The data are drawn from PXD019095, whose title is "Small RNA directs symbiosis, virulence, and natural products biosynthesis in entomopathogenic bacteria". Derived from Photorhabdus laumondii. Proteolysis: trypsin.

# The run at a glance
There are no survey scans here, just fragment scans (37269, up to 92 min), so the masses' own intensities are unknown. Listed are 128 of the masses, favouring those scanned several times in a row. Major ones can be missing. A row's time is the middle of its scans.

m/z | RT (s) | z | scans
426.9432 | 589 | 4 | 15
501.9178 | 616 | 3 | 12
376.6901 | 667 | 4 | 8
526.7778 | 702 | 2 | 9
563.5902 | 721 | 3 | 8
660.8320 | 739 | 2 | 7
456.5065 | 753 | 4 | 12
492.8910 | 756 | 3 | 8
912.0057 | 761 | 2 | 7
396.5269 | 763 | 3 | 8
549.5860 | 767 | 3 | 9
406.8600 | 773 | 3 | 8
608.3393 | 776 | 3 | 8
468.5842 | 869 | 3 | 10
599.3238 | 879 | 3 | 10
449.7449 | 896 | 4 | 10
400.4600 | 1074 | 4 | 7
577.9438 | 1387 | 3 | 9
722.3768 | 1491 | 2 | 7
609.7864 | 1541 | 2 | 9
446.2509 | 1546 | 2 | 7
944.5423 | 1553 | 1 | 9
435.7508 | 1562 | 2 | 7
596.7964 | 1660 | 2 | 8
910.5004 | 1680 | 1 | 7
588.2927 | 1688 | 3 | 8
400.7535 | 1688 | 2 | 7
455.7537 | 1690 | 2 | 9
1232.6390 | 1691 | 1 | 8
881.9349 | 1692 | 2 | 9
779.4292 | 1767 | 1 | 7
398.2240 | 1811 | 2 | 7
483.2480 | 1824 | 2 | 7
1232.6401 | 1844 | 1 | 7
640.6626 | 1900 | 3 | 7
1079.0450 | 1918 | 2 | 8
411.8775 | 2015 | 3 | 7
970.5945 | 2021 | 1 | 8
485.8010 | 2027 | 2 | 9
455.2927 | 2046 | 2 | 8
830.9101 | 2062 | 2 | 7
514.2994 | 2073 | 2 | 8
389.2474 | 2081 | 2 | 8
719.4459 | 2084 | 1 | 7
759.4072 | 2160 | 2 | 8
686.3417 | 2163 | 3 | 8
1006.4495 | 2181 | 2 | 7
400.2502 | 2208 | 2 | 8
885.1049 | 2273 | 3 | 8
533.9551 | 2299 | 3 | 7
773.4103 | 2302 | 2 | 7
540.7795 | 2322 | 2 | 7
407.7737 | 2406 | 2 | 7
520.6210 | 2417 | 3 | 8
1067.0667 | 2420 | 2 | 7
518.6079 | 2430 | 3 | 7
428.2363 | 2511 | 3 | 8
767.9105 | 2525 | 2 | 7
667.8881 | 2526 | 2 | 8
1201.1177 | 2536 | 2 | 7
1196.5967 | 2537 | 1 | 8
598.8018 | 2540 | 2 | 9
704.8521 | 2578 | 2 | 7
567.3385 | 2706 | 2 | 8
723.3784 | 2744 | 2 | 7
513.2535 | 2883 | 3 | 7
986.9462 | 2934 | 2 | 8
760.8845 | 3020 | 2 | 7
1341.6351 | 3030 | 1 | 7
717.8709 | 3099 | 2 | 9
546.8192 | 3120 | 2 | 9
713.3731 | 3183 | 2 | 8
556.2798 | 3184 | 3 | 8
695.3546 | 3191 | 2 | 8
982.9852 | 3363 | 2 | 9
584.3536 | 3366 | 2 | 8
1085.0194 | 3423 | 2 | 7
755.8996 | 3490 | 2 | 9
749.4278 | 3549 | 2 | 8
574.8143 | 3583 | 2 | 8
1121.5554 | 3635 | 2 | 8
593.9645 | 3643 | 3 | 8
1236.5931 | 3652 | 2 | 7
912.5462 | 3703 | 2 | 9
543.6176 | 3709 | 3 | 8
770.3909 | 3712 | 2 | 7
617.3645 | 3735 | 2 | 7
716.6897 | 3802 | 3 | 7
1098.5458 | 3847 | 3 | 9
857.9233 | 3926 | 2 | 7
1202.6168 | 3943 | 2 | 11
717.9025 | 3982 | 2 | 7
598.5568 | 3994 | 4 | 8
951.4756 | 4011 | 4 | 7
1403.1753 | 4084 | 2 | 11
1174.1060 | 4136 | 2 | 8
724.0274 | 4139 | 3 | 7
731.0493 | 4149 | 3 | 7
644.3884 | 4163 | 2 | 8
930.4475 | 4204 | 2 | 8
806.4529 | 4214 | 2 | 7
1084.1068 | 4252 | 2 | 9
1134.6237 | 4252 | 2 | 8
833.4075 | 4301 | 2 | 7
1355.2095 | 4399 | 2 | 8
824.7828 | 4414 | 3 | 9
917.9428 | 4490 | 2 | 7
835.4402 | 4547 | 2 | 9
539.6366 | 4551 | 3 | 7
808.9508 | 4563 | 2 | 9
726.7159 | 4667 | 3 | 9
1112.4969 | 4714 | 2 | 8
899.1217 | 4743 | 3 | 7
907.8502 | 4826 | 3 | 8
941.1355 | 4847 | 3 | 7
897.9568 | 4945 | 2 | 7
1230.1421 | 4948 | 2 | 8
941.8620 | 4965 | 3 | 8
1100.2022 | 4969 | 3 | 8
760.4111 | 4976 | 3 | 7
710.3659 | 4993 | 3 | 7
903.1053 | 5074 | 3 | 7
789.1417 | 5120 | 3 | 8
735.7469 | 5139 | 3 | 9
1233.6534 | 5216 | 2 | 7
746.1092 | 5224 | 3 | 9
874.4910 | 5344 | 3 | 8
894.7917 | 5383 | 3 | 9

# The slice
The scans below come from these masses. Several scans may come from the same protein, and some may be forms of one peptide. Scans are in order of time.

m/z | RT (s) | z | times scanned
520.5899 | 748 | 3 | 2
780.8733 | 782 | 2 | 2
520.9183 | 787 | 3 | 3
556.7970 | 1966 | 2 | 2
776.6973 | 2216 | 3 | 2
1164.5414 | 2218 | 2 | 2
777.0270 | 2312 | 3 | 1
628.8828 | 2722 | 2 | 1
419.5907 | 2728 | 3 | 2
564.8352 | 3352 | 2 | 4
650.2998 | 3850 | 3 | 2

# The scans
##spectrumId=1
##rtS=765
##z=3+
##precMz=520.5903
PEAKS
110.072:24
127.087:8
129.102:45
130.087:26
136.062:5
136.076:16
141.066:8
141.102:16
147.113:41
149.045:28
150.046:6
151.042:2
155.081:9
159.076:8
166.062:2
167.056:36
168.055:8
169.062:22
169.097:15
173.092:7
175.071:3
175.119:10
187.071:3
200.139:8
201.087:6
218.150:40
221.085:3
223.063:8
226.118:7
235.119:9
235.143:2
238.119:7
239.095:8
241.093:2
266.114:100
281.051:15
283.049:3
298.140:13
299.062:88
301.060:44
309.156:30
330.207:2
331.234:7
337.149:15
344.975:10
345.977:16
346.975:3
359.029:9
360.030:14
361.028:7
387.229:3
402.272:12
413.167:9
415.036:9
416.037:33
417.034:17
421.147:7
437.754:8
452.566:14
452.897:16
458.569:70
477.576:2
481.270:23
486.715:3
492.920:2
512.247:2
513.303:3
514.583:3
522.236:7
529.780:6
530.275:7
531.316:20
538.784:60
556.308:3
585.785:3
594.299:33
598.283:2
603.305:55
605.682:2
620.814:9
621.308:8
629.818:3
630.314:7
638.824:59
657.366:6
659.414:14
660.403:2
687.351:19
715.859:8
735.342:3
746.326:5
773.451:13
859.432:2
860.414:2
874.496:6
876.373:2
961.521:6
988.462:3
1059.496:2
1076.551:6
Peptide matches:
- EGPAEDSTNKEAIAK, probability 99%
Annotated peaks: y1+ = 147.113; y2+ = 218.150; y3+ = 331.234; y4+ = 402.272; y5+ = 531.316; y6+ = 659.414; y6++ = 330.207; y7+ = 773.451; y7++ = 387.229; y8+ = 874.496; y8++ = 437.754; y9+ = 961.521; y9++ = 481.270; y10+ = 1076.551; y10++ = 538.784; y11++ = 603.305; y12++ = 638.824; y13++ = 687.351; y13+++ = 458.569; y14++ = 715.859; y14+++ = 477.576; b2+ = 187.071; y1-H2O+ = 129.102; y1-NH3+ = 130.087; y2-H2O+ = 200.139; y5-H2O+ = 513.303; y10-H2O++ = 529.780; y10-NH3++ = 530.275; y11-H2O++ = 594.299; y12-H2O++ = 629.818; y12-NH3++ = 630.314; b2-H2O+ = 169.062; b3-H2O+ = 266.114; b4-H2O+ = 337.149; a2+ = 159.076; p-H2O+++ = 514.583; internal GP-CO = 127.087; internal PA-CO = 141.102; internal GP = 155.081; internal PA = 169.097; internal AE-CO = 173.092; internal AE = 201.087; internal GPA = 226.118; internal PAE = 298.140; internal PAED = 413.167

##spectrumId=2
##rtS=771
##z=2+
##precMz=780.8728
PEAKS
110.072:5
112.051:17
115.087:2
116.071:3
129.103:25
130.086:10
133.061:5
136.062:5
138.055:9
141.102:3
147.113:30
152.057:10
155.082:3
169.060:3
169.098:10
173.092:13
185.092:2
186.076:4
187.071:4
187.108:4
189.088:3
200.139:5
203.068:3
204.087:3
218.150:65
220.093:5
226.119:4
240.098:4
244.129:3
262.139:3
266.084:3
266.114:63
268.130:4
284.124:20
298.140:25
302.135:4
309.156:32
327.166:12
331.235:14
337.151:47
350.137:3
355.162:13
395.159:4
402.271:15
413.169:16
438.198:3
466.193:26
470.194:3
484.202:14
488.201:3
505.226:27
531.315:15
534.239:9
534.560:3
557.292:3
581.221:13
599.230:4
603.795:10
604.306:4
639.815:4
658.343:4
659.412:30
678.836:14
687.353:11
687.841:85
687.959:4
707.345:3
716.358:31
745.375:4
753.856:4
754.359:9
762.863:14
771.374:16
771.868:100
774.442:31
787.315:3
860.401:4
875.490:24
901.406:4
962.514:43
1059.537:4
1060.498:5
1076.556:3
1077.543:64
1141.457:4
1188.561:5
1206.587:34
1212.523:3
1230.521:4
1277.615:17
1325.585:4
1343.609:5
Against scan 1, this peptide measures about 0.98 Da heavier. The peaks in common include scan 1's b2+, y1+, y2+, y3+, y4+, y5+ and y6+. Moved by the same mass, divided by the ion's charge: scan 1's y7+ to 774.442, y8+ to 875.490, y9+ to 962.514, y10+ to 1077.543, y11++ to 603.795.
Peptide matches:
- EGPAEDSTN[Deamidated]KEAIAK, probability 99%
Annotated peaks: y1+ = 147.113; y2+ = 218.150; y3+ = 331.235; y4+ = 402.271; y5+ = 531.315; y6+ = 659.412; y7+ = 774.442; y8+ = 875.490; y9+ = 962.514; y10+ = 1077.543; y11+ = 1206.587; y11++ = 603.795; y12+ = 1277.615; y13++ = 687.841; y14++ = 716.358; b2+ = 187.071; b3+ = 284.124; b4+ = 355.162; b5+ = 484.202; b6+ = 599.230; b8+ = 787.315; b12+ = 1230.521; b13+ = 1343.609; y1-H2O+ = 129.103; y1-NH3+ = 130.086; y2-H2O+ = 200.139; y10-H2O+ = 1059.537; y11-H2O+ = 1188.561; y13-H2O++ = 678.836; y14-H2O++ = 707.345; b2-H2O+ = 169.060; b3-H2O+ = 266.114; b4-H2O+ = 337.151; b5-H2O+ = 466.193; b6-H2O+ = 581.221; b11-H2O+ = 1141.457; b12-H2O+ = 1212.523; b13-H2O+ = 1325.585; a4+ = 327.166; p-H2O++ = 771.868; internal PA-CO = 141.102; internal GP = 155.082; internal PA = 169.098; internal ST = 189.088; internal DS = 203.068; internal GPA = 226.119; internal N[Deamidated]K = 244.129; internal PAE = 298.140; internal PAED = 413.169; y11++ isotope = 604.306

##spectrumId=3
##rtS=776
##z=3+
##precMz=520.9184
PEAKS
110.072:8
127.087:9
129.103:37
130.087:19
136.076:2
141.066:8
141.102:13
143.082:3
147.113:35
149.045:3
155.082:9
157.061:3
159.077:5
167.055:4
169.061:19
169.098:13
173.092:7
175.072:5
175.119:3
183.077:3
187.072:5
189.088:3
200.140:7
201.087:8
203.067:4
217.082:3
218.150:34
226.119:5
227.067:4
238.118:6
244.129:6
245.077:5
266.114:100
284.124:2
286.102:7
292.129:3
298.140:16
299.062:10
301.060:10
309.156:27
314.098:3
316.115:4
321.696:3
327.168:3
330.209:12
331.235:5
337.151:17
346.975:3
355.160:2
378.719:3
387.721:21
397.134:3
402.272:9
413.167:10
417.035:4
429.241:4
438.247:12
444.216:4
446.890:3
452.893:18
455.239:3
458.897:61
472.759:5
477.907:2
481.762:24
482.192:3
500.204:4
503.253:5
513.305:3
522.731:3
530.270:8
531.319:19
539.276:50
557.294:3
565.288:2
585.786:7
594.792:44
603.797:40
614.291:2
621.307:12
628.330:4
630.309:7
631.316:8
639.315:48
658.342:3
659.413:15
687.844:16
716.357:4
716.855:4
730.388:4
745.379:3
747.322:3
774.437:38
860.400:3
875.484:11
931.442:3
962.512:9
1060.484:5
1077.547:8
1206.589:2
The same neutral mass as scan 2, in a different charge state and at about the same time. The peaks in common include scan 2's y7+, y8+, y9+, y10+, y11+, y11++, y13++ and y14++.
Peptide matches:
- EGPAEDSTN[Deamidated]KEAIAK, probability 99%
Annotated peaks: y1+ = 147.113; y2+ = 218.150; y3+ = 331.235; y4+ = 402.272; y5+ = 531.319; y6+ = 659.413; y6++ = 330.209; y7+ = 774.437; y7++ = 387.721; y8+ = 875.484; y8++ = 438.247; y9+ = 962.512; y9++ = 481.762; y10+ = 1077.547; y10++ = 539.276; y11+ = 1206.589; y11++ = 603.797; y12++ = 639.315; y13++ = 687.844; y13+++ = 458.897; y14++ = 716.357; y14+++ = 477.907; b2+ = 187.072; b3+ = 284.124; b4+ = 355.160; y1-H2O+ = 129.103; y1-NH3+ = 130.087; y2-H2O+ = 200.140; y5-H2O+ = 513.305; y6-NH3++ = 321.696; y7-H2O++ = 378.719; y8-H2O++ = 429.241; y9-H2O++ = 472.759; y10-H2O++ = 530.270; y11-H2O++ = 594.792; y12-H2O++ = 630.309; b2-H2O+ = 169.061; b3-H2O+ = 266.114; b4-H2O+ = 337.151; a2+ = 159.077; a4+ = 327.168; internal GP-CO = 127.087; internal PA-CO = 141.102; internal GP = 155.082; internal PA = 169.098; internal AE-CO = 173.092; internal DS-CO = 175.072; internal AE-H2O = 183.077; internal ST = 189.088; internal AE = 201.087; internal DS = 203.067; internal TN[Deamidated] = 217.082; internal GPA = 226.119; internal ED-H2O = 227.067; internal N[Deamidated]K = 244.129; internal ED = 245.077; internal PAE = 298.140; internal AED = 316.115; internal PAED = 413.167; internal N[Deamidated]KEA = 444.216; internal PAEDS = 500.204; y14++ isotope = 716.855

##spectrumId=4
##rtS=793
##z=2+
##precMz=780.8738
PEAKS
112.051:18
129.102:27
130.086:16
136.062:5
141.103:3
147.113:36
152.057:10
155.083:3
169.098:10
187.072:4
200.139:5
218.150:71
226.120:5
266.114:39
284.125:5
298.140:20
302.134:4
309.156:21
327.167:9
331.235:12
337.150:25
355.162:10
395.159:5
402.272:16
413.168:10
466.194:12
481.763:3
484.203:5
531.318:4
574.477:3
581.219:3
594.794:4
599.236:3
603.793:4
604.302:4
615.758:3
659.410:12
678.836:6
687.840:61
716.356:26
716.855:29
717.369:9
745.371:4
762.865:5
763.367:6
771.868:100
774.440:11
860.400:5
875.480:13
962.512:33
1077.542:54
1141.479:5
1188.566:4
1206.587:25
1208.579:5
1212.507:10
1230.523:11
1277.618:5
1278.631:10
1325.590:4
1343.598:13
Same neutral mass as scan 3, in a different charge state and at about the same time. Recurring here: that scan's y8+, y9+, y9++, y10+, y11+, y11++, y13++ and y14++.
Peptide matches:
- EGPAEDSTN[Deamidated]KEAIAK, probability 99%
Annotated peaks: y1+ = 147.113; y2+ = 218.150; y3+ = 331.235; y4+ = 402.272; y5+ = 531.318; y6+ = 659.410; y7+ = 774.440; y8+ = 875.480; y9+ = 962.512; y9++ = 481.763; y10+ = 1077.542; y11+ = 1206.587; y11++ = 603.793; y12+ = 1277.618; y13++ = 687.840; y14++ = 716.356; b2+ = 187.072; b3+ = 284.125; b4+ = 355.162; b5+ = 484.203; b6+ = 599.236; b12+ = 1230.523; b12++ = 615.758; b13+ = 1343.598; y1-H2O+ = 129.102; y1-NH3+ = 130.086; y2-H2O+ = 200.139; y11-H2O+ = 1188.566; y11-H2O++ = 594.794; y13-H2O++ = 678.836; b3-H2O+ = 266.114; b4-H2O+ = 337.150; b5-H2O+ = 466.194; b6-H2O+ = 581.219; b11-H2O+ = 1141.479; b12-H2O+ = 1212.507; b13-H2O+ = 1325.590; a4+ = 327.167; p-H2O++ = 771.868; internal PA-CO = 141.103; internal GP = 155.083; internal PA = 169.098; internal GPA = 226.120; internal PAE = 298.140; internal PAED = 413.168; y11++ isotope = 604.302; y14++ isotope = 716.855

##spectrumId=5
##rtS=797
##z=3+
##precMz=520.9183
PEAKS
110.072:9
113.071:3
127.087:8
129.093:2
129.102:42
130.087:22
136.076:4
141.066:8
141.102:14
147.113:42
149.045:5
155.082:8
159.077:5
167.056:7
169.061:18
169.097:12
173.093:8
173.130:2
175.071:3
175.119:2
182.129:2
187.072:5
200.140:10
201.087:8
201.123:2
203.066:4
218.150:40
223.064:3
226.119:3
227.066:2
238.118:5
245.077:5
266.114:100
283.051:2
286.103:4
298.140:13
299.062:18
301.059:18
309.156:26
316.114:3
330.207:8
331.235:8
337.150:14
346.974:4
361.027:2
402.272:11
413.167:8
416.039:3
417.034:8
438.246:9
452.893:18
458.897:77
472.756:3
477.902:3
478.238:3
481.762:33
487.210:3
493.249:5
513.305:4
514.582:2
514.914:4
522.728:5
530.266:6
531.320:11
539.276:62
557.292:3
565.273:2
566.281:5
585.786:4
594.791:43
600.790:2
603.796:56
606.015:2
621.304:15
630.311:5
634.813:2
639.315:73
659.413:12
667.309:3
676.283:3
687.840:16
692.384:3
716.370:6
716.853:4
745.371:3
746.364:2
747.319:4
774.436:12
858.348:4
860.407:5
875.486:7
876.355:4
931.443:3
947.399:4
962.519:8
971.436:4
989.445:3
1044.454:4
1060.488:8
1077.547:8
The same neutral mass as scan 4, at another charge and at about the same time. Recurring here: scan 4's y6+, y7+, y8+, y9+, y9++, y10+, y11++ and y13++.
Peptide matches:
- EGPAEDSTN[Deamidated]KEAIAK, probability 99%
Annotated peaks: y1+ = 147.113; y2+ = 218.150; y3+ = 331.235; y4+ = 402.272; y6+ = 659.413; y6++ = 330.207; y7+ = 774.436; y8+ = 875.486; y8++ = 438.246; y9+ = 962.519; y9++ = 481.762; y10+ = 1077.547; y10++ = 539.276; y11++ = 603.796; y12++ = 639.315; y13++ = 687.840; y13+++ = 458.897; y14+++ = 477.902; b2+ = 187.072; y1-H2O+ = 129.102; y1-NH3+ = 130.087; y2-H2O+ = 200.140; y2-NH3+ = 201.123; y5-H2O+ = 513.305; y9-H2O++ = 472.756; y10-H2O++ = 530.266; y11-H2O++ = 594.791; y12-H2O++ = 630.311; b2-H2O+ = 169.061; b3-H2O+ = 266.114; b4-H2O+ = 337.150; a2+ = 159.077; p-H2O+++ = 514.914; internal GP-CO = 127.087; internal PA-CO = 141.102; internal GP = 155.082; internal PA = 169.097; internal AE-CO = 173.093; internal DS-CO = 175.071; internal AE = 201.087; internal DS = 203.066; internal GPA = 226.119; internal ED-H2O = 227.066; internal ED = 245.077; internal PAE = 298.140; internal AED = 316.114; internal PAED = 413.167; y14+++ isotope = 478.238

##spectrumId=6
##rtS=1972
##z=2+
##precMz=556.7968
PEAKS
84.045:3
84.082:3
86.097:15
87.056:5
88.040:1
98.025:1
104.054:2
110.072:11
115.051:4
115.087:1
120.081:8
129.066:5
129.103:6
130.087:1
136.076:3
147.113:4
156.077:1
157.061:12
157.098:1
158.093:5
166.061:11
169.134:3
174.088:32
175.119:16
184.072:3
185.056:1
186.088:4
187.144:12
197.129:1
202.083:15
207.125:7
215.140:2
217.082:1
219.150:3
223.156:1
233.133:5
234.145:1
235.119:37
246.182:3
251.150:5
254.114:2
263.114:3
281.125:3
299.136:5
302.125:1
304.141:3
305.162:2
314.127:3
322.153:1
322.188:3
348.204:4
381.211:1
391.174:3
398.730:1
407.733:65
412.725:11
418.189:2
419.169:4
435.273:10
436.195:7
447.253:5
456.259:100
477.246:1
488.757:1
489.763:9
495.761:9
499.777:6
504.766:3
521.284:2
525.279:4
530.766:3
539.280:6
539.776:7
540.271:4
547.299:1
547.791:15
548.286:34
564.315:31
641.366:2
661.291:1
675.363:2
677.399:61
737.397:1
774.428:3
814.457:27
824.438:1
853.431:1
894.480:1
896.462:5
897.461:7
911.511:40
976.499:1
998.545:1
Peptide matches:
- NSPHLELFR, probability 99%
Annotated peaks: y1+ = 175.119; y2+ = 322.188; y3+ = 435.273; y4+ = 564.315; y5+ = 677.399; y6+ = 814.457; y6++ = 407.733; y7+ = 911.511; y7++ = 456.259; y8+ = 998.545; y8++ = 499.777; b2+ = 202.083; b3+ = 299.136; b4+ = 436.195; y1-NH3+ = 158.093; y2-NH3+ = 305.162; y6-H2O++ = 398.730; y7-NH3+ = 894.480; y7-H2O++ = 447.253; b2-H2O+ = 184.072; b2-NH3+ = 185.056; b3-H2O+ = 281.125; b4-H2O+ = 418.189; b4-NH3+ = 419.169; b6-NH3+ = 661.291; a1+ = 87.056; a2+ = 174.088; p-H2O++ = 547.791; p-NH3++ = 548.286; internal PH-CO = 207.125; internal HL-CO = 223.156; internal PH = 235.119; internal HL = 251.150; internal SPH-H2O = 304.141; internal SPH = 322.153; internal PHL = 348.204; internal PHLE = 477.246; internal PHLELF = 737.397; immonium E-H2O = 84.045; immonium L/I = 86.097; immonium H = 110.072; immonium F = 120.081

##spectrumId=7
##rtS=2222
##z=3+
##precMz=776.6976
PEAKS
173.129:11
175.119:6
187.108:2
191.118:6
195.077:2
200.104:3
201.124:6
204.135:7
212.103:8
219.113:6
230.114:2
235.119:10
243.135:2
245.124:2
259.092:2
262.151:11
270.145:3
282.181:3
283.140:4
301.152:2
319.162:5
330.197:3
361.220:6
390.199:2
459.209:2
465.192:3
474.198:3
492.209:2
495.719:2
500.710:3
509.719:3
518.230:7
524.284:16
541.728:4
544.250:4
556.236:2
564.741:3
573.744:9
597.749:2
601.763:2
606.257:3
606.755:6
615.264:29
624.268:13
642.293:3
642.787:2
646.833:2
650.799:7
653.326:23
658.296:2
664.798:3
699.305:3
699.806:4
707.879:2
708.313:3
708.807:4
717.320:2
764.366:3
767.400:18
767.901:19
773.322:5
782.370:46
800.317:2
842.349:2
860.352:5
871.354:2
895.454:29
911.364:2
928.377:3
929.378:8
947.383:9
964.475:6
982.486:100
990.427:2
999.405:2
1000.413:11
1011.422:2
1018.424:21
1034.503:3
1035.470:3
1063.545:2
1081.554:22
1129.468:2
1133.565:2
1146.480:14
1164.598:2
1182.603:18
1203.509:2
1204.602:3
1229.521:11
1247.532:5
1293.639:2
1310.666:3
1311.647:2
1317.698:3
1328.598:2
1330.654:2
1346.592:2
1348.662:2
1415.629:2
Peptide matches:
- FASTHNDSSAQTVSLEEYVSR, probability 99%
Annotated peaks: y1+ = 175.119; y2+ = 262.151; y3+ = 361.220; y4+ = 524.284; y5+ = 653.326; y6+ = 782.370; y7+ = 895.454; y8+ = 982.486; y9+ = 1081.554; y10+ = 1182.603; y11+ = 1310.666; b2+ = 219.113; b5+ = 544.250; b6+ = 658.296; b7+ = 773.322; b8+ = 860.352; b9+ = 947.383; b9++ = 474.198; b10+ = 1018.424; b10++ = 509.719; b11+ = 1146.480; b11++ = 573.744; b12+ = 1247.532; b12++ = 624.268; b13+ = 1346.592; b14++ = 717.320; y2-NH3+ = 245.124; y6-H2O+ = 764.366; y8-H2O+ = 964.475; y9-H2O+ = 1063.545; y10-H2O+ = 1164.598; y11-NH3+ = 1293.639; y11-H2O++ = 646.833; b8-H2O+ = 842.349; b9-H2O+ = 929.378; b9-H2O++ = 465.192; b10-H2O+ = 1000.413; b10-H2O++ = 500.710; b11-H2O++ = 564.741; b12-H2O+ = 1229.521; b12-H2O++ = 615.264; b13-H2O+ = 1328.598; b13-H2O++ = 664.798; b14-H2O+ = 1415.629; b14-H2O++ = 708.313; b14-NH3++ = 708.807; a2+ = 191.118; a10+ = 990.427; internal TV-CO = 173.129; internal VS = 187.108; internal AQ = 200.104; internal TV = 201.124; internal QT-H2O = 212.103; internal QT = 230.114; internal LE = 243.135; internal EE = 259.092; internal AQT-H2O = 283.140; internal AQT = 301.152; internal SLEE = 459.209

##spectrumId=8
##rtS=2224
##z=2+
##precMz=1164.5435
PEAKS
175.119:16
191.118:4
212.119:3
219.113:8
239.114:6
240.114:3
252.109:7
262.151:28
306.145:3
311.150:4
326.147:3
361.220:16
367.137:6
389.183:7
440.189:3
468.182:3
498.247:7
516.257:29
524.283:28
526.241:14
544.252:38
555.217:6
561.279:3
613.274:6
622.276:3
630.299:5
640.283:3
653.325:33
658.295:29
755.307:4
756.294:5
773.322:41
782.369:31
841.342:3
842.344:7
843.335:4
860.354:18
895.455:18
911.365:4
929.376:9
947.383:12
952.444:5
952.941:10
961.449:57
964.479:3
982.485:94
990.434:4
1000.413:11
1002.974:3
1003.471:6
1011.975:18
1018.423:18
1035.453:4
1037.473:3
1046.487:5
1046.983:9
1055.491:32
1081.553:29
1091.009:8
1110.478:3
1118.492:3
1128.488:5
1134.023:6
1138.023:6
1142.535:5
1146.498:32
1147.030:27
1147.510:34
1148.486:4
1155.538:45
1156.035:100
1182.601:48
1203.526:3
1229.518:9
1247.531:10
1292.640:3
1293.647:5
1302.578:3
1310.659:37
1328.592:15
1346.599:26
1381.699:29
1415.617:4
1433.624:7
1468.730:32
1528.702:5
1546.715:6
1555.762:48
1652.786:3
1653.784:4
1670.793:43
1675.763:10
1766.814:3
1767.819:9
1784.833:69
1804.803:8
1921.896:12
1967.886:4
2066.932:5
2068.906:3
Same neutral mass as scan 7, at another charge and at about the same time. The peaks in common include scan 7's y4+, y5+, y6+, y7+, y8+, y9+, y10+ and y11+.
Peptide matches:
- FASTHNDSSAQTVSLEEYVSR, probability 99%
Annotated peaks: y1+ = 175.119; y2+ = 262.151; y3+ = 361.220; y4+ = 524.283; y5+ = 653.325; y6+ = 782.369; y7+ = 895.455; y8+ = 982.485; y9+ = 1081.553; y10+ = 1182.601; y11+ = 1310.659; y12+ = 1381.699; y13+ = 1468.730; y14+ = 1555.762; y15+ = 1670.793; y16+ = 1784.833; y17+ = 1921.896; y17++ = 961.449; y18++ = 1011.975; y19++ = 1055.491; y20++ = 1091.009; b2+ = 219.113; b3+ = 306.145; b5+ = 544.252; b6+ = 658.295; b7+ = 773.322; b8+ = 860.354; b9+ = 947.383; b10+ = 1018.423; b12+ = 1247.531; b13+ = 1346.599; b14+ = 1433.624; b15+ = 1546.715; b16+ = 1675.763; b17+ = 1804.803; b19+ = 2066.932; y8-H2O+ = 964.479; y11-H2O+ = 1292.640; y15-H2O+ = 1652.786; y16-H2O+ = 1766.814; y16-NH3+ = 1767.819; y17-H2O++ = 952.444; y17-NH3++ = 952.941; y18-H2O++ = 1002.974; y19-H2O++ = 1046.487; y19-NH3++ = 1046.983; b4-H2O+ = 389.183; b5-H2O+ = 526.241; b6-H2O+ = 640.283; b7-H2O+ = 755.307; b7-NH3+ = 756.294; b8-H2O+ = 842.344; b8-NH3+ = 843.335; b9-H2O+ = 929.376; b10-H2O+ = 1000.413; b12-H2O+ = 1229.518; b13-H2O+ = 1328.592; b14-H2O+ = 1415.617; b15-H2O+ = 1528.702; a2+ = 191.118; a5+ = 516.257; a6+ = 630.299; a10+ = 990.434; p-H2O++ = 1155.538; p-NH3++ = 1156.035; internal TH = 239.114; internal HN = 252.109; internal STH = 326.147; internal HND = 367.137; internal STHN = 440.189; internal THND = 468.182; y18-H2O++ isotope = 1003.471; y11-H2O+ isotope = 1293.647; y15-H2O+ isotope = 1653.784

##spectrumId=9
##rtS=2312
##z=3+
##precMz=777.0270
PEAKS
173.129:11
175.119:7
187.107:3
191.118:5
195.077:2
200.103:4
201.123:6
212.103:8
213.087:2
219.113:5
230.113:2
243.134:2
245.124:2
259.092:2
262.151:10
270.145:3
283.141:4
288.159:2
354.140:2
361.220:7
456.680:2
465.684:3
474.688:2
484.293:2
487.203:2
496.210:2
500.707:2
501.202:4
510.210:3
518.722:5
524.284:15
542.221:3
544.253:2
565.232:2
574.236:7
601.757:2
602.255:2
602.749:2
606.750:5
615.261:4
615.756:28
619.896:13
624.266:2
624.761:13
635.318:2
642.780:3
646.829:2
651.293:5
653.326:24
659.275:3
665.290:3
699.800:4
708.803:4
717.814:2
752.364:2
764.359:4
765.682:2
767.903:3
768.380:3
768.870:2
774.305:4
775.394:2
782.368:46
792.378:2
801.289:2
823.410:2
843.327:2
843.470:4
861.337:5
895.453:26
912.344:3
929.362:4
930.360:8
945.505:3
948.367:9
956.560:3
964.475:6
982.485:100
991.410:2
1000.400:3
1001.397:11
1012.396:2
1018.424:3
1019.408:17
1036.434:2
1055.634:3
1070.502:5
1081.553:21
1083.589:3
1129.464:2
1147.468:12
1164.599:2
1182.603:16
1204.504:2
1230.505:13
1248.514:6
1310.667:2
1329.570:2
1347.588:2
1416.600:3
Against scan 8, the neutral mass is about 0.99 Da heavier. Shared peaks include that scan's y4+, y5+, y6+, y7+, y8+, y9+, y10+ and y11+. Moved by the same mass: scan 8's b6+ to 659.275, b7+ to 774.305, b8+ to 861.337, b9+ to 948.367, b10+ to 1019.408.
Peptide matches:
- FASTHN[Deamidated]DSSAQTVSLEEYVSR, probability 98%
Annotated peaks: y1+ = 175.119; y2+ = 262.151; y3+ = 361.220; y4+ = 524.284; y5+ = 653.326; y6+ = 782.368; y7+ = 895.453; y8+ = 982.485; y9+ = 1081.553; y10+ = 1182.603; y11+ = 1310.667; b2+ = 219.113; b5+ = 544.253; b6+ = 659.275; b7+ = 774.305; b8+ = 861.337; b9+ = 948.367; b9++ = 474.688; b10+ = 1019.408; b10++ = 510.210; b11+ = 1147.468; b11++ = 574.236; b12+ = 1248.514; b12++ = 624.761; b13+ = 1347.588; b14++ = 717.814; y2-NH3+ = 245.124; y5-H2O+ = 635.318; y6-H2O+ = 764.359; y8-H2O+ = 964.475; y10-H2O+ = 1164.599; y11-H2O++ = 646.829; b8-H2O+ = 843.327; b9-H2O+ = 930.360; b9-H2O++ = 465.684; b10-H2O+ = 1001.397; b10-H2O++ = 501.202; b11-H2O+ = 1129.464; b11-H2O++ = 565.232; b12-H2O+ = 1230.505; b12-H2O++ = 615.756; b13-H2O+ = 1329.570; b13-H2O++ = 665.290; b14-H2O+ = 1416.600; b14-H2O++ = 708.803; a2+ = 191.118; a10+ = 991.410; internal TV-CO = 173.129; internal VS = 187.107; internal AQ = 200.103; internal TV = 201.123; internal QT-H2O = 212.103; internal QT = 230.113; internal LE = 243.134; internal EE = 259.092; internal TVS-H2O = 270.145; internal TVS = 288.159; internal THN[Deamidated] = 354.140

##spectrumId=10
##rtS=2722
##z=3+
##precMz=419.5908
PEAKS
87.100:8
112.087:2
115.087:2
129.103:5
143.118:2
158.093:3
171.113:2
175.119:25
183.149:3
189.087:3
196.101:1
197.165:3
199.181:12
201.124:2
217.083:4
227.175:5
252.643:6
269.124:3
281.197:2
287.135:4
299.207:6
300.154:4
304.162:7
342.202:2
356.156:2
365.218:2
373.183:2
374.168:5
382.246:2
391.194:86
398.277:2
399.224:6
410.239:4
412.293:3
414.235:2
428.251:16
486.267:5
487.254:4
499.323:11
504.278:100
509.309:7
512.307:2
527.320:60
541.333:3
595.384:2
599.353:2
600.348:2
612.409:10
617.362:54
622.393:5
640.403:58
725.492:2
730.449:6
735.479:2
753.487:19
Peptide matches:
- KGIEVLLLSER, probability 99%
Annotated peaks: y1+ = 175.119; y2+ = 304.162; y3+ = 391.194; y3++ = 196.101; y4+ = 504.278; y4++ = 252.643; y5+ = 617.362; y6+ = 730.449; b3+ = 299.207; b4+ = 428.251; b5+ = 527.320; b6+ = 640.403; b7+ = 753.487; y1-NH3+ = 158.093; y2-NH3+ = 287.135; y3-H2O+ = 373.183; y3-NH3+ = 374.168; y4-H2O+ = 486.267; y4-NH3+ = 487.254; y5-H2O+ = 599.353; b3-H2O+ = 281.197; b4-H2O+ = 410.239; b5-H2O+ = 509.309; b6-H2O+ = 622.393; b7-H2O+ = 735.479; a5+ = 499.323; a6+ = 612.409; a7+ = 725.492; internal GI-CO = 143.118; internal GI = 171.113; internal SE-CO = 189.087; internal LL-CO = 199.181; internal LS = 201.124; internal SE = 217.083; internal LL = 227.175; internal GIE = 300.154; internal IEV = 342.202; internal GIEV = 399.224; immonium R-NH3 = 112.087; y5-H2O+ isotope = 600.348

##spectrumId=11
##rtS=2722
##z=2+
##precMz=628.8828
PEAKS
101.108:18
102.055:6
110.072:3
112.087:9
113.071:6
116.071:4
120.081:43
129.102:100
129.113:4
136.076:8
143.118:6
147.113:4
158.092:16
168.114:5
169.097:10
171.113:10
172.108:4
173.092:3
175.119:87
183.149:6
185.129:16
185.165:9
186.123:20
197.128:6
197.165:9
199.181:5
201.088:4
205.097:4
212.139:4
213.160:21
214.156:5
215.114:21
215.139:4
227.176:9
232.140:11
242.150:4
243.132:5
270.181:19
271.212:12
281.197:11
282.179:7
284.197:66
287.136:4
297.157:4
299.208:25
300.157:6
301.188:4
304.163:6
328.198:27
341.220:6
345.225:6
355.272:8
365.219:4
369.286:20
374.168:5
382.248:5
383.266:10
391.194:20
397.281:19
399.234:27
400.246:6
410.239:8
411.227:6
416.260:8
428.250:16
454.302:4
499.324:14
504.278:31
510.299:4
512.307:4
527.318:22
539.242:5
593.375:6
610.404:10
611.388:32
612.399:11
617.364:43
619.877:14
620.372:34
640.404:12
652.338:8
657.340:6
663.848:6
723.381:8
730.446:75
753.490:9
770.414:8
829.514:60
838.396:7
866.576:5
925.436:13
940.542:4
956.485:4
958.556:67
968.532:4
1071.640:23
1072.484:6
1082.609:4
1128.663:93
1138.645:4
Same neutral mass as scan 10, in a different charge state and at about the same time. Recurring here: scan 10's b6+, b7+, y1+, y2+, y3+, y4+, y5+ and y6+.
Peptide matches:
- KGIEVLLLSER, probability 99%
Annotated peaks: y1+ = 175.119; y2+ = 304.163; y3+ = 391.194; y4+ = 504.278; y5+ = 617.364; y6+ = 730.446; y7+ = 829.514; y8+ = 958.556; y9+ = 1071.640; y10+ = 1128.663; b2+ = 186.123; b3+ = 299.208; b4+ = 428.250; b5+ = 527.318; b6+ = 640.404; b7+ = 753.490; b8+ = 866.576; y1-NH3+ = 158.092; y2-NH3+ = 287.136; y3-NH3+ = 374.168; y8-H2O+ = 940.542; b2-H2O+ = 168.114; b2-NH3+ = 169.097; b3-H2O+ = 281.197; b3-NH3+ = 282.179; b4-H2O+ = 410.239; b4-NH3+ = 411.227; a1+ = 101.108; a3+ = 271.212; a5+ = 499.324; a6+ = 612.399; p-H2O++ = 619.877; p-NH3++ = 620.372; internal GI-CO = 143.118; internal GI = 171.113; internal VL-CO = 185.165; internal LL-CO = 199.181; internal VL = 213.160; internal IE-CO = 215.139; internal LL = 227.176; internal IE = 243.132; internal GIE = 300.157; immonium E = 102.055; immonium R-NH3 = 112.087; immonium R = 129.113

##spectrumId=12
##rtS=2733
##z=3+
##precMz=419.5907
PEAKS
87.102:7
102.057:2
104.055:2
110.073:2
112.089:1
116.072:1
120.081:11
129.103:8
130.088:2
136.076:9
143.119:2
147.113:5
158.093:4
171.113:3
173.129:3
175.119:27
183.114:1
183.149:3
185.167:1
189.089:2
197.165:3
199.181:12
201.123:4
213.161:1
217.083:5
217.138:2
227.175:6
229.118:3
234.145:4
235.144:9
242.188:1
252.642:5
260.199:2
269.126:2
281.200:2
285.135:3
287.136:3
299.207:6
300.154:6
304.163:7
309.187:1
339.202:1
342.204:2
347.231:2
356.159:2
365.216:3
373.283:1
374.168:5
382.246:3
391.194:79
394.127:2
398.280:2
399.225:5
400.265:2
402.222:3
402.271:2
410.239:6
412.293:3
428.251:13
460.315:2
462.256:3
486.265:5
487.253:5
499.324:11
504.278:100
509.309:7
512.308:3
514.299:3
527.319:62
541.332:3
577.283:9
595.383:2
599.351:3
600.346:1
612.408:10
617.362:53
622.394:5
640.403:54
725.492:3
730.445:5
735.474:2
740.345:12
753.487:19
The same precursor as scan 10 and at about the same time. Shared peaks include scan 10's b7+, y1+, y2+, y3+, y4+, y4++, y5+ and y6+.
Peptide matches:
- KGIEVLLLSER, probability 99%
Annotated peaks: y1+ = 175.119; y2+ = 304.163; y3+ = 391.194; y4+ = 504.278; y4++ = 252.642; y5+ = 617.362; y5++ = 309.187; y6+ = 730.445; b3+ = 299.207; b4+ = 428.251; b5+ = 527.319; b6+ = 640.403; b7+ = 753.487; y1-NH3+ = 158.093; y2-NH3+ = 287.136; y3-NH3+ = 374.168; y4-H2O+ = 486.265; y4-NH3+ = 487.253; y5-H2O+ = 599.351; b3-H2O+ = 281.200; b4-H2O+ = 410.239; b5-H2O+ = 509.309; b6-H2O+ = 622.394; b7-H2O+ = 735.474; a5+ = 499.324; a6+ = 612.408; a7+ = 725.492; internal GI-CO = 143.119; internal GI = 171.113; internal LS-CO = 173.129; internal LS-H2O = 183.114; internal VL-CO = 185.167; internal SE-CO = 189.089; internal LL-CO = 199.181; internal LS = 201.123; internal VL = 213.161; internal SE = 217.083; internal LL = 227.175; internal EV = 229.118; internal GIE = 300.154; internal IEV = 342.204; internal GIEV = 399.225; immonium E = 102.057; immonium R-NH3 = 112.089; y5-H2O+ isotope = 600.346

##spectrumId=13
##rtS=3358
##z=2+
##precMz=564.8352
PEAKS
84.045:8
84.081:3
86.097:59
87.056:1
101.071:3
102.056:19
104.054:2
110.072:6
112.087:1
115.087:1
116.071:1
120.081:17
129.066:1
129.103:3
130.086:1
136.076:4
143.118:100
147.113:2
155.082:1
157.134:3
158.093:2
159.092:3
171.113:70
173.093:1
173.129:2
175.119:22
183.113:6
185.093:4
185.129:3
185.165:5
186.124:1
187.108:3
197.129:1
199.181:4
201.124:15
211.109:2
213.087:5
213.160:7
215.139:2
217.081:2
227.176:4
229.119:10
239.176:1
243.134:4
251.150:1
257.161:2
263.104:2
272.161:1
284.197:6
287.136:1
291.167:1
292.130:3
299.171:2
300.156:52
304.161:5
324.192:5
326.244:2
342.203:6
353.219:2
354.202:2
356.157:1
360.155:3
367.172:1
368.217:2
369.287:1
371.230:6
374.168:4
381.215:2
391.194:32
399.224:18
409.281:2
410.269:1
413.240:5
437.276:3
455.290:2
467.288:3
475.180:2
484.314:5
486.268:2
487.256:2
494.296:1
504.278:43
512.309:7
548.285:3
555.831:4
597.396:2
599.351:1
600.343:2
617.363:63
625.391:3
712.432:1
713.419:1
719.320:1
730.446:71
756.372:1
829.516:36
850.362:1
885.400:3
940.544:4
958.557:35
Against scan 12, this peptide measures about 128.09 Da lighter. The peaks in common include scan 12's y1+, y2+, y3+, y4+, y5+ and y6+. Moved by the same mass: that scan's b3+ to 171.113 (b2+ here), b4+ to 300.156 (b3+ here), b5+ to 399.224 (b4+ here), b6+ to 512.309 (b5+ here), b7+ to 625.391 (b6+ here).
Peptide matches:
- GIEVLLLSER, probability 99%
Annotated peaks: y1+ = 175.119; y2+ = 304.161; y3+ = 391.194; y4+ = 504.278; y5+ = 617.363; y6+ = 730.446; y7+ = 829.516; y8+ = 958.557; b2+ = 171.113; b3+ = 300.156; b4+ = 399.224; b5+ = 512.309; b6+ = 625.391; y1-NH3+ = 158.093; y2-NH3+ = 287.136; y3-NH3+ = 374.168; y4-H2O+ = 486.268; y4-NH3+ = 487.256; y5-H2O+ = 599.351; y6-H2O+ = 712.432; y6-NH3+ = 713.419; y8-H2O+ = 940.544; b4-H2O+ = 381.215; b5-H2O+ = 494.296; a2+ = 143.118; a3+ = 272.161; a4+ = 371.230; a5+ = 484.314; a6+ = 597.396; p-H2O++ = 555.831; internal LS-CO = 173.129; internal LS-H2O = 183.113; internal VL-CO = 185.165; internal LL-CO = 199.181; internal LS = 201.124; internal EV-H2O = 211.109; internal VL = 213.160; internal IE-CO = 215.139; internal SE = 217.081; internal LL = 227.176; internal EV = 229.119; internal IE = 243.134; internal IEV-H2O = 324.192; internal VLL = 326.244; internal IEV = 342.203; internal IEVL = 455.290; immonium E-H2O = 84.045; immonium L/I = 86.097; immonium E = 102.056; immonium R-NH3 = 112.087

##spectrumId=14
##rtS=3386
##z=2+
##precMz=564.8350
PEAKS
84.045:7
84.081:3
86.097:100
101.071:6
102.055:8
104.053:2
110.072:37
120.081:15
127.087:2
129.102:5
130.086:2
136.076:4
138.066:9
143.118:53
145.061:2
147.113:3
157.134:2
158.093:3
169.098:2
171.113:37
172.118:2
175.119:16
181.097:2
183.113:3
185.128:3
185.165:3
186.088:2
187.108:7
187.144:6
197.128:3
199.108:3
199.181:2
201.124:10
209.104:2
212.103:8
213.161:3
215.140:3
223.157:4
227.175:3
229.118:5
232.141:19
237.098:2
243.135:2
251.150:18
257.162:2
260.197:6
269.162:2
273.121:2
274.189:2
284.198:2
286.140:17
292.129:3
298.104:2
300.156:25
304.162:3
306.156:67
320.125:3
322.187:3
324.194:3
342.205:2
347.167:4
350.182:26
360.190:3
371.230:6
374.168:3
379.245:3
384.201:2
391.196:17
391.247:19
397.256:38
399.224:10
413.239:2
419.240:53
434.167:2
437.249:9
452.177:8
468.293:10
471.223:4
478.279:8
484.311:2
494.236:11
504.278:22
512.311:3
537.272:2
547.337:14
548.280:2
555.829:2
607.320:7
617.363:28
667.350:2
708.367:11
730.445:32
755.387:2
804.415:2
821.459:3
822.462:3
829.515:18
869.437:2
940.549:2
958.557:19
Same precursor as scan 13 and at about the same time. Recurring here: scan 13's y1+, y2+, y3+, y4+, y5+, y6+, y7+ and y8+.
Peptide matches:
- GIEVLLLSER, probability 99%
Annotated peaks: y1+ = 175.119; y2+ = 304.162; y3+ = 391.196; y4+ = 504.278; y5+ = 617.363; y6+ = 730.445; y7+ = 829.515; y8+ = 958.557; b2+ = 171.113; b3+ = 300.156; b4+ = 399.224; b5+ = 512.311; y1-NH3+ = 158.093; y3-NH3+ = 374.168; y8-H2O+ = 940.549; a2+ = 143.118; a4+ = 371.230; a5+ = 484.311; p-H2O++ = 555.829; internal LS-H2O = 183.113; internal VL-CO = 185.165; internal LL-CO = 199.181; internal LS = 201.124; internal VL = 213.161; internal IE-CO = 215.140; internal LL = 227.175; internal EV = 229.118; internal IE = 243.135; internal IEV-H2O = 324.194; internal IEV = 342.205; immonium E-H2O = 84.045; immonium L/I = 86.097; immonium E = 102.055; b2+ isotope = 172.118
Likely also present: LGDLPTSGQITLFDGR, 3+, precursor 563.97. Ions: y2+ = 232.141; b3+ = 286.140; y3+ = 347.167; y4+ = 494.236; y5+ = 607.320; y6+ = 708.367; y7+ = 821.459; b9+ = 869.437

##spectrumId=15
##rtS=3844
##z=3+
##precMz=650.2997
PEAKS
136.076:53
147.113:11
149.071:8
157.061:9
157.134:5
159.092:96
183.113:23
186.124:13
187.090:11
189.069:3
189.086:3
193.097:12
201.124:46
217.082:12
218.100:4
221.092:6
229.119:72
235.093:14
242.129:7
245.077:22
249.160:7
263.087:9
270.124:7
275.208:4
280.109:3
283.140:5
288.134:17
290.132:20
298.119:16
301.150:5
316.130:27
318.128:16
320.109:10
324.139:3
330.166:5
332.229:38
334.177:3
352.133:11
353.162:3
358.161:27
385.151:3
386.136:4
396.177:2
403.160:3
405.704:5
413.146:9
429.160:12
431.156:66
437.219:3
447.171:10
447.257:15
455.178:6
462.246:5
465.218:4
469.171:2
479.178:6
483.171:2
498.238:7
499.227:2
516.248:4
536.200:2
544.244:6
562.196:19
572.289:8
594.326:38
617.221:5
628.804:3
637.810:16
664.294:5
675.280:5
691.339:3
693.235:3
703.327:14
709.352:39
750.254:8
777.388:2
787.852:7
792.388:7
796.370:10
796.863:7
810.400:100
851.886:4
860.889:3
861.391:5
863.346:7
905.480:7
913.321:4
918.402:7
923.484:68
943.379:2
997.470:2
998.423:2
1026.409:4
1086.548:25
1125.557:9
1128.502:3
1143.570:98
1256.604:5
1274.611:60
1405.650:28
Peptide matches:
- IDEWMMGYLTDFDGKK, probability 99%
Annotated peaks: y1+ = 147.113; y2+ = 275.208; y3+ = 332.229; y4+ = 447.257; y5+ = 594.326; y6+ = 709.352; y7+ = 810.400; y7++ = 405.704; y8+ = 923.484; y8++ = 462.246; y9+ = 1086.548; y10+ = 1143.570; y10++ = 572.289; y11+ = 1274.611; y11++ = 637.810; y12+ = 1405.650; y12++ = 703.327; y13++ = 796.370; y14++ = 860.889; y15++ = 918.402; b2+ = 229.119; b3+ = 358.161; b4+ = 544.244; b5+ = 675.280; b7+ = 863.346; b8+ = 1026.409; y6-H2O+ = 691.339; y7-H2O+ = 792.388; y8-H2O+ = 905.480; y10-H2O+ = 1125.557; y11-H2O+ = 1256.604; y11-H2O++ = 628.804; y13-NH3++ = 787.852; y14-H2O++ = 851.886; a2+ = 201.124; a3+ = 330.166; a4+ = 516.248; a8+ = 998.423; internal GK = 186.124; internal MG = 189.069; internal TD-CO = 189.086; internal GY-CO = 193.097; internal TD = 217.082; internal GY = 221.092; internal MM-CO = 235.093; internal DE = 245.077; internal MM = 263.087; internal EW-CO = 288.134; internal WM-CO = 290.132; internal EW-H2O = 298.119; internal DGK = 301.150; internal EW = 316.130; internal WM = 318.128; internal MMG = 320.109; internal GYL = 334.177; internal MGY = 352.133; internal DEW-H2O = 413.146; internal EWM-H2O = 429.160; internal DEW = 431.156; internal EWM = 447.171; internal MGYL = 465.218; internal TDFD = 479.178; internal MMGY = 483.171; internal DEWM = 562.196; immonium Y = 136.076; immonium W = 159.092; y13++ isotope = 796.863; y14++ isotope = 861.391

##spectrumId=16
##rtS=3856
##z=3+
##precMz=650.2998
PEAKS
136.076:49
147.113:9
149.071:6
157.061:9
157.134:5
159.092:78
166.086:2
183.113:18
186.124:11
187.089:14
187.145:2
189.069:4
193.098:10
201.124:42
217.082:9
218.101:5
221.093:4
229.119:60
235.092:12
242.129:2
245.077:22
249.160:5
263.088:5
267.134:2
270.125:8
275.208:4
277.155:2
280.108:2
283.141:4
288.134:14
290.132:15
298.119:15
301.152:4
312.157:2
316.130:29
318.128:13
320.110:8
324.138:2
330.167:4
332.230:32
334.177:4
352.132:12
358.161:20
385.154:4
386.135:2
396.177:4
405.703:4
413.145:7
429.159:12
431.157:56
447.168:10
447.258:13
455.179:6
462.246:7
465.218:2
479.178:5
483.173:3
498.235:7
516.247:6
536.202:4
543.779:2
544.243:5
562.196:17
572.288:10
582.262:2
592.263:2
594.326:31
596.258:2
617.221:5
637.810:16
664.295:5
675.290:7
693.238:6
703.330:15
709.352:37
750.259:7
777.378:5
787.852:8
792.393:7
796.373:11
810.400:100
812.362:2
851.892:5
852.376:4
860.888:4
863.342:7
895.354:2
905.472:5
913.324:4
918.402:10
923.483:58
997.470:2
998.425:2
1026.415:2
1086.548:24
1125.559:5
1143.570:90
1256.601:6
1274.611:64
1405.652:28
Same precursor as scan 15 and at about the same time. The peaks in common include that scan's y10++, y11+, y11++, y12+, y12++, y13++, y14++ and y15++.
Peptide matches:
- IDEWMMGYLTDFDGKK, probability 99%
Annotated peaks: y1+ = 147.113; y2+ = 275.208; y3+ = 332.230; y4+ = 447.258; y5+ = 594.326; y6+ = 709.352; y7+ = 810.400; y7++ = 405.703; y8+ = 923.483; y8++ = 462.246; y9+ = 1086.548; y9++ = 543.779; y10+ = 1143.570; y10++ = 572.288; y11+ = 1274.611; y11++ = 637.810; y12+ = 1405.652; y12++ = 703.330; y13++ = 796.373; y14++ = 860.888; y15++ = 918.402; b2+ = 229.119; b3+ = 358.161; b4+ = 544.243; b7+ = 863.342; b8+ = 1026.415; y7-H2O+ = 792.393; y8-H2O+ = 905.472; y10-H2O+ = 1125.559; y11-H2O+ = 1256.601; y13-NH3++ = 787.852; y14-H2O++ = 851.892; y14-NH3++ = 852.376; a2+ = 201.124; a3+ = 330.167; a4+ = 516.247; a8+ = 998.425; internal GK = 186.124; internal MG = 189.069; internal GY-CO = 193.098; internal TD = 217.082; internal GY = 221.093; internal MM-CO = 235.092; internal DE = 245.077; internal YL-CO = 249.160; internal MM = 263.088; internal YL = 277.155; internal EW-CO = 288.134; internal WM-CO = 290.132; internal EW-H2O = 298.119; internal DGK = 301.152; internal EW = 316.130; internal WM = 318.128; internal MMG = 320.110; internal GYL = 334.177; internal MGY = 352.132; internal DEW-H2O = 413.145; internal EWM-H2O = 429.159; internal DEW = 431.157; internal EWM = 447.168; internal MGYL = 465.218; internal TDFD = 479.178; internal MMGY = 483.173; internal DEWM = 562.196; immonium Y = 136.076; immonium W = 159.092

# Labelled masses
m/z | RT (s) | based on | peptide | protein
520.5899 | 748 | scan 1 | EGPAEDSTNKEAIAK | htpG
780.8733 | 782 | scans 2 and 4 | EGPAEDSTN[Deamidated]KEAIAK | htpG
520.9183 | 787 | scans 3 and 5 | EGPAEDSTN[Deamidated]KEAIAK | htpG
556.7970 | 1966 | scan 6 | NSPHLELFR | htpG
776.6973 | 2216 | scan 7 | FASTHNDSSAQTVSLEEYVSR | htpG
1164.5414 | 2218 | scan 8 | FASTHNDSSAQTVSLEEYVSR | htpG
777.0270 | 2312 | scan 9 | FASTHN[Deamidated]DSSAQTVSLEEYVSR | htpG
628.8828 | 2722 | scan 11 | KGIEVLLLSER | htpG
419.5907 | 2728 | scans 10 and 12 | KGIEVLLLSER | htpG
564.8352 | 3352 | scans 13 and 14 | GIEVLLLSER | htpG
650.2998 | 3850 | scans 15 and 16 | IDEWMMGYLTDFDGKK | htpG

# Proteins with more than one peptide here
- Scans 1, 2, 3, 4, 5, 6, 7, 8, 9, 10, 11, 12, 13, 14, 15 and 16: 6 peptides of Chaperone protein HtpG (htpG, Q7N0P4). These scans cover residues 387-401, 405-425, 446-454 and 456-482 of its 630 residues.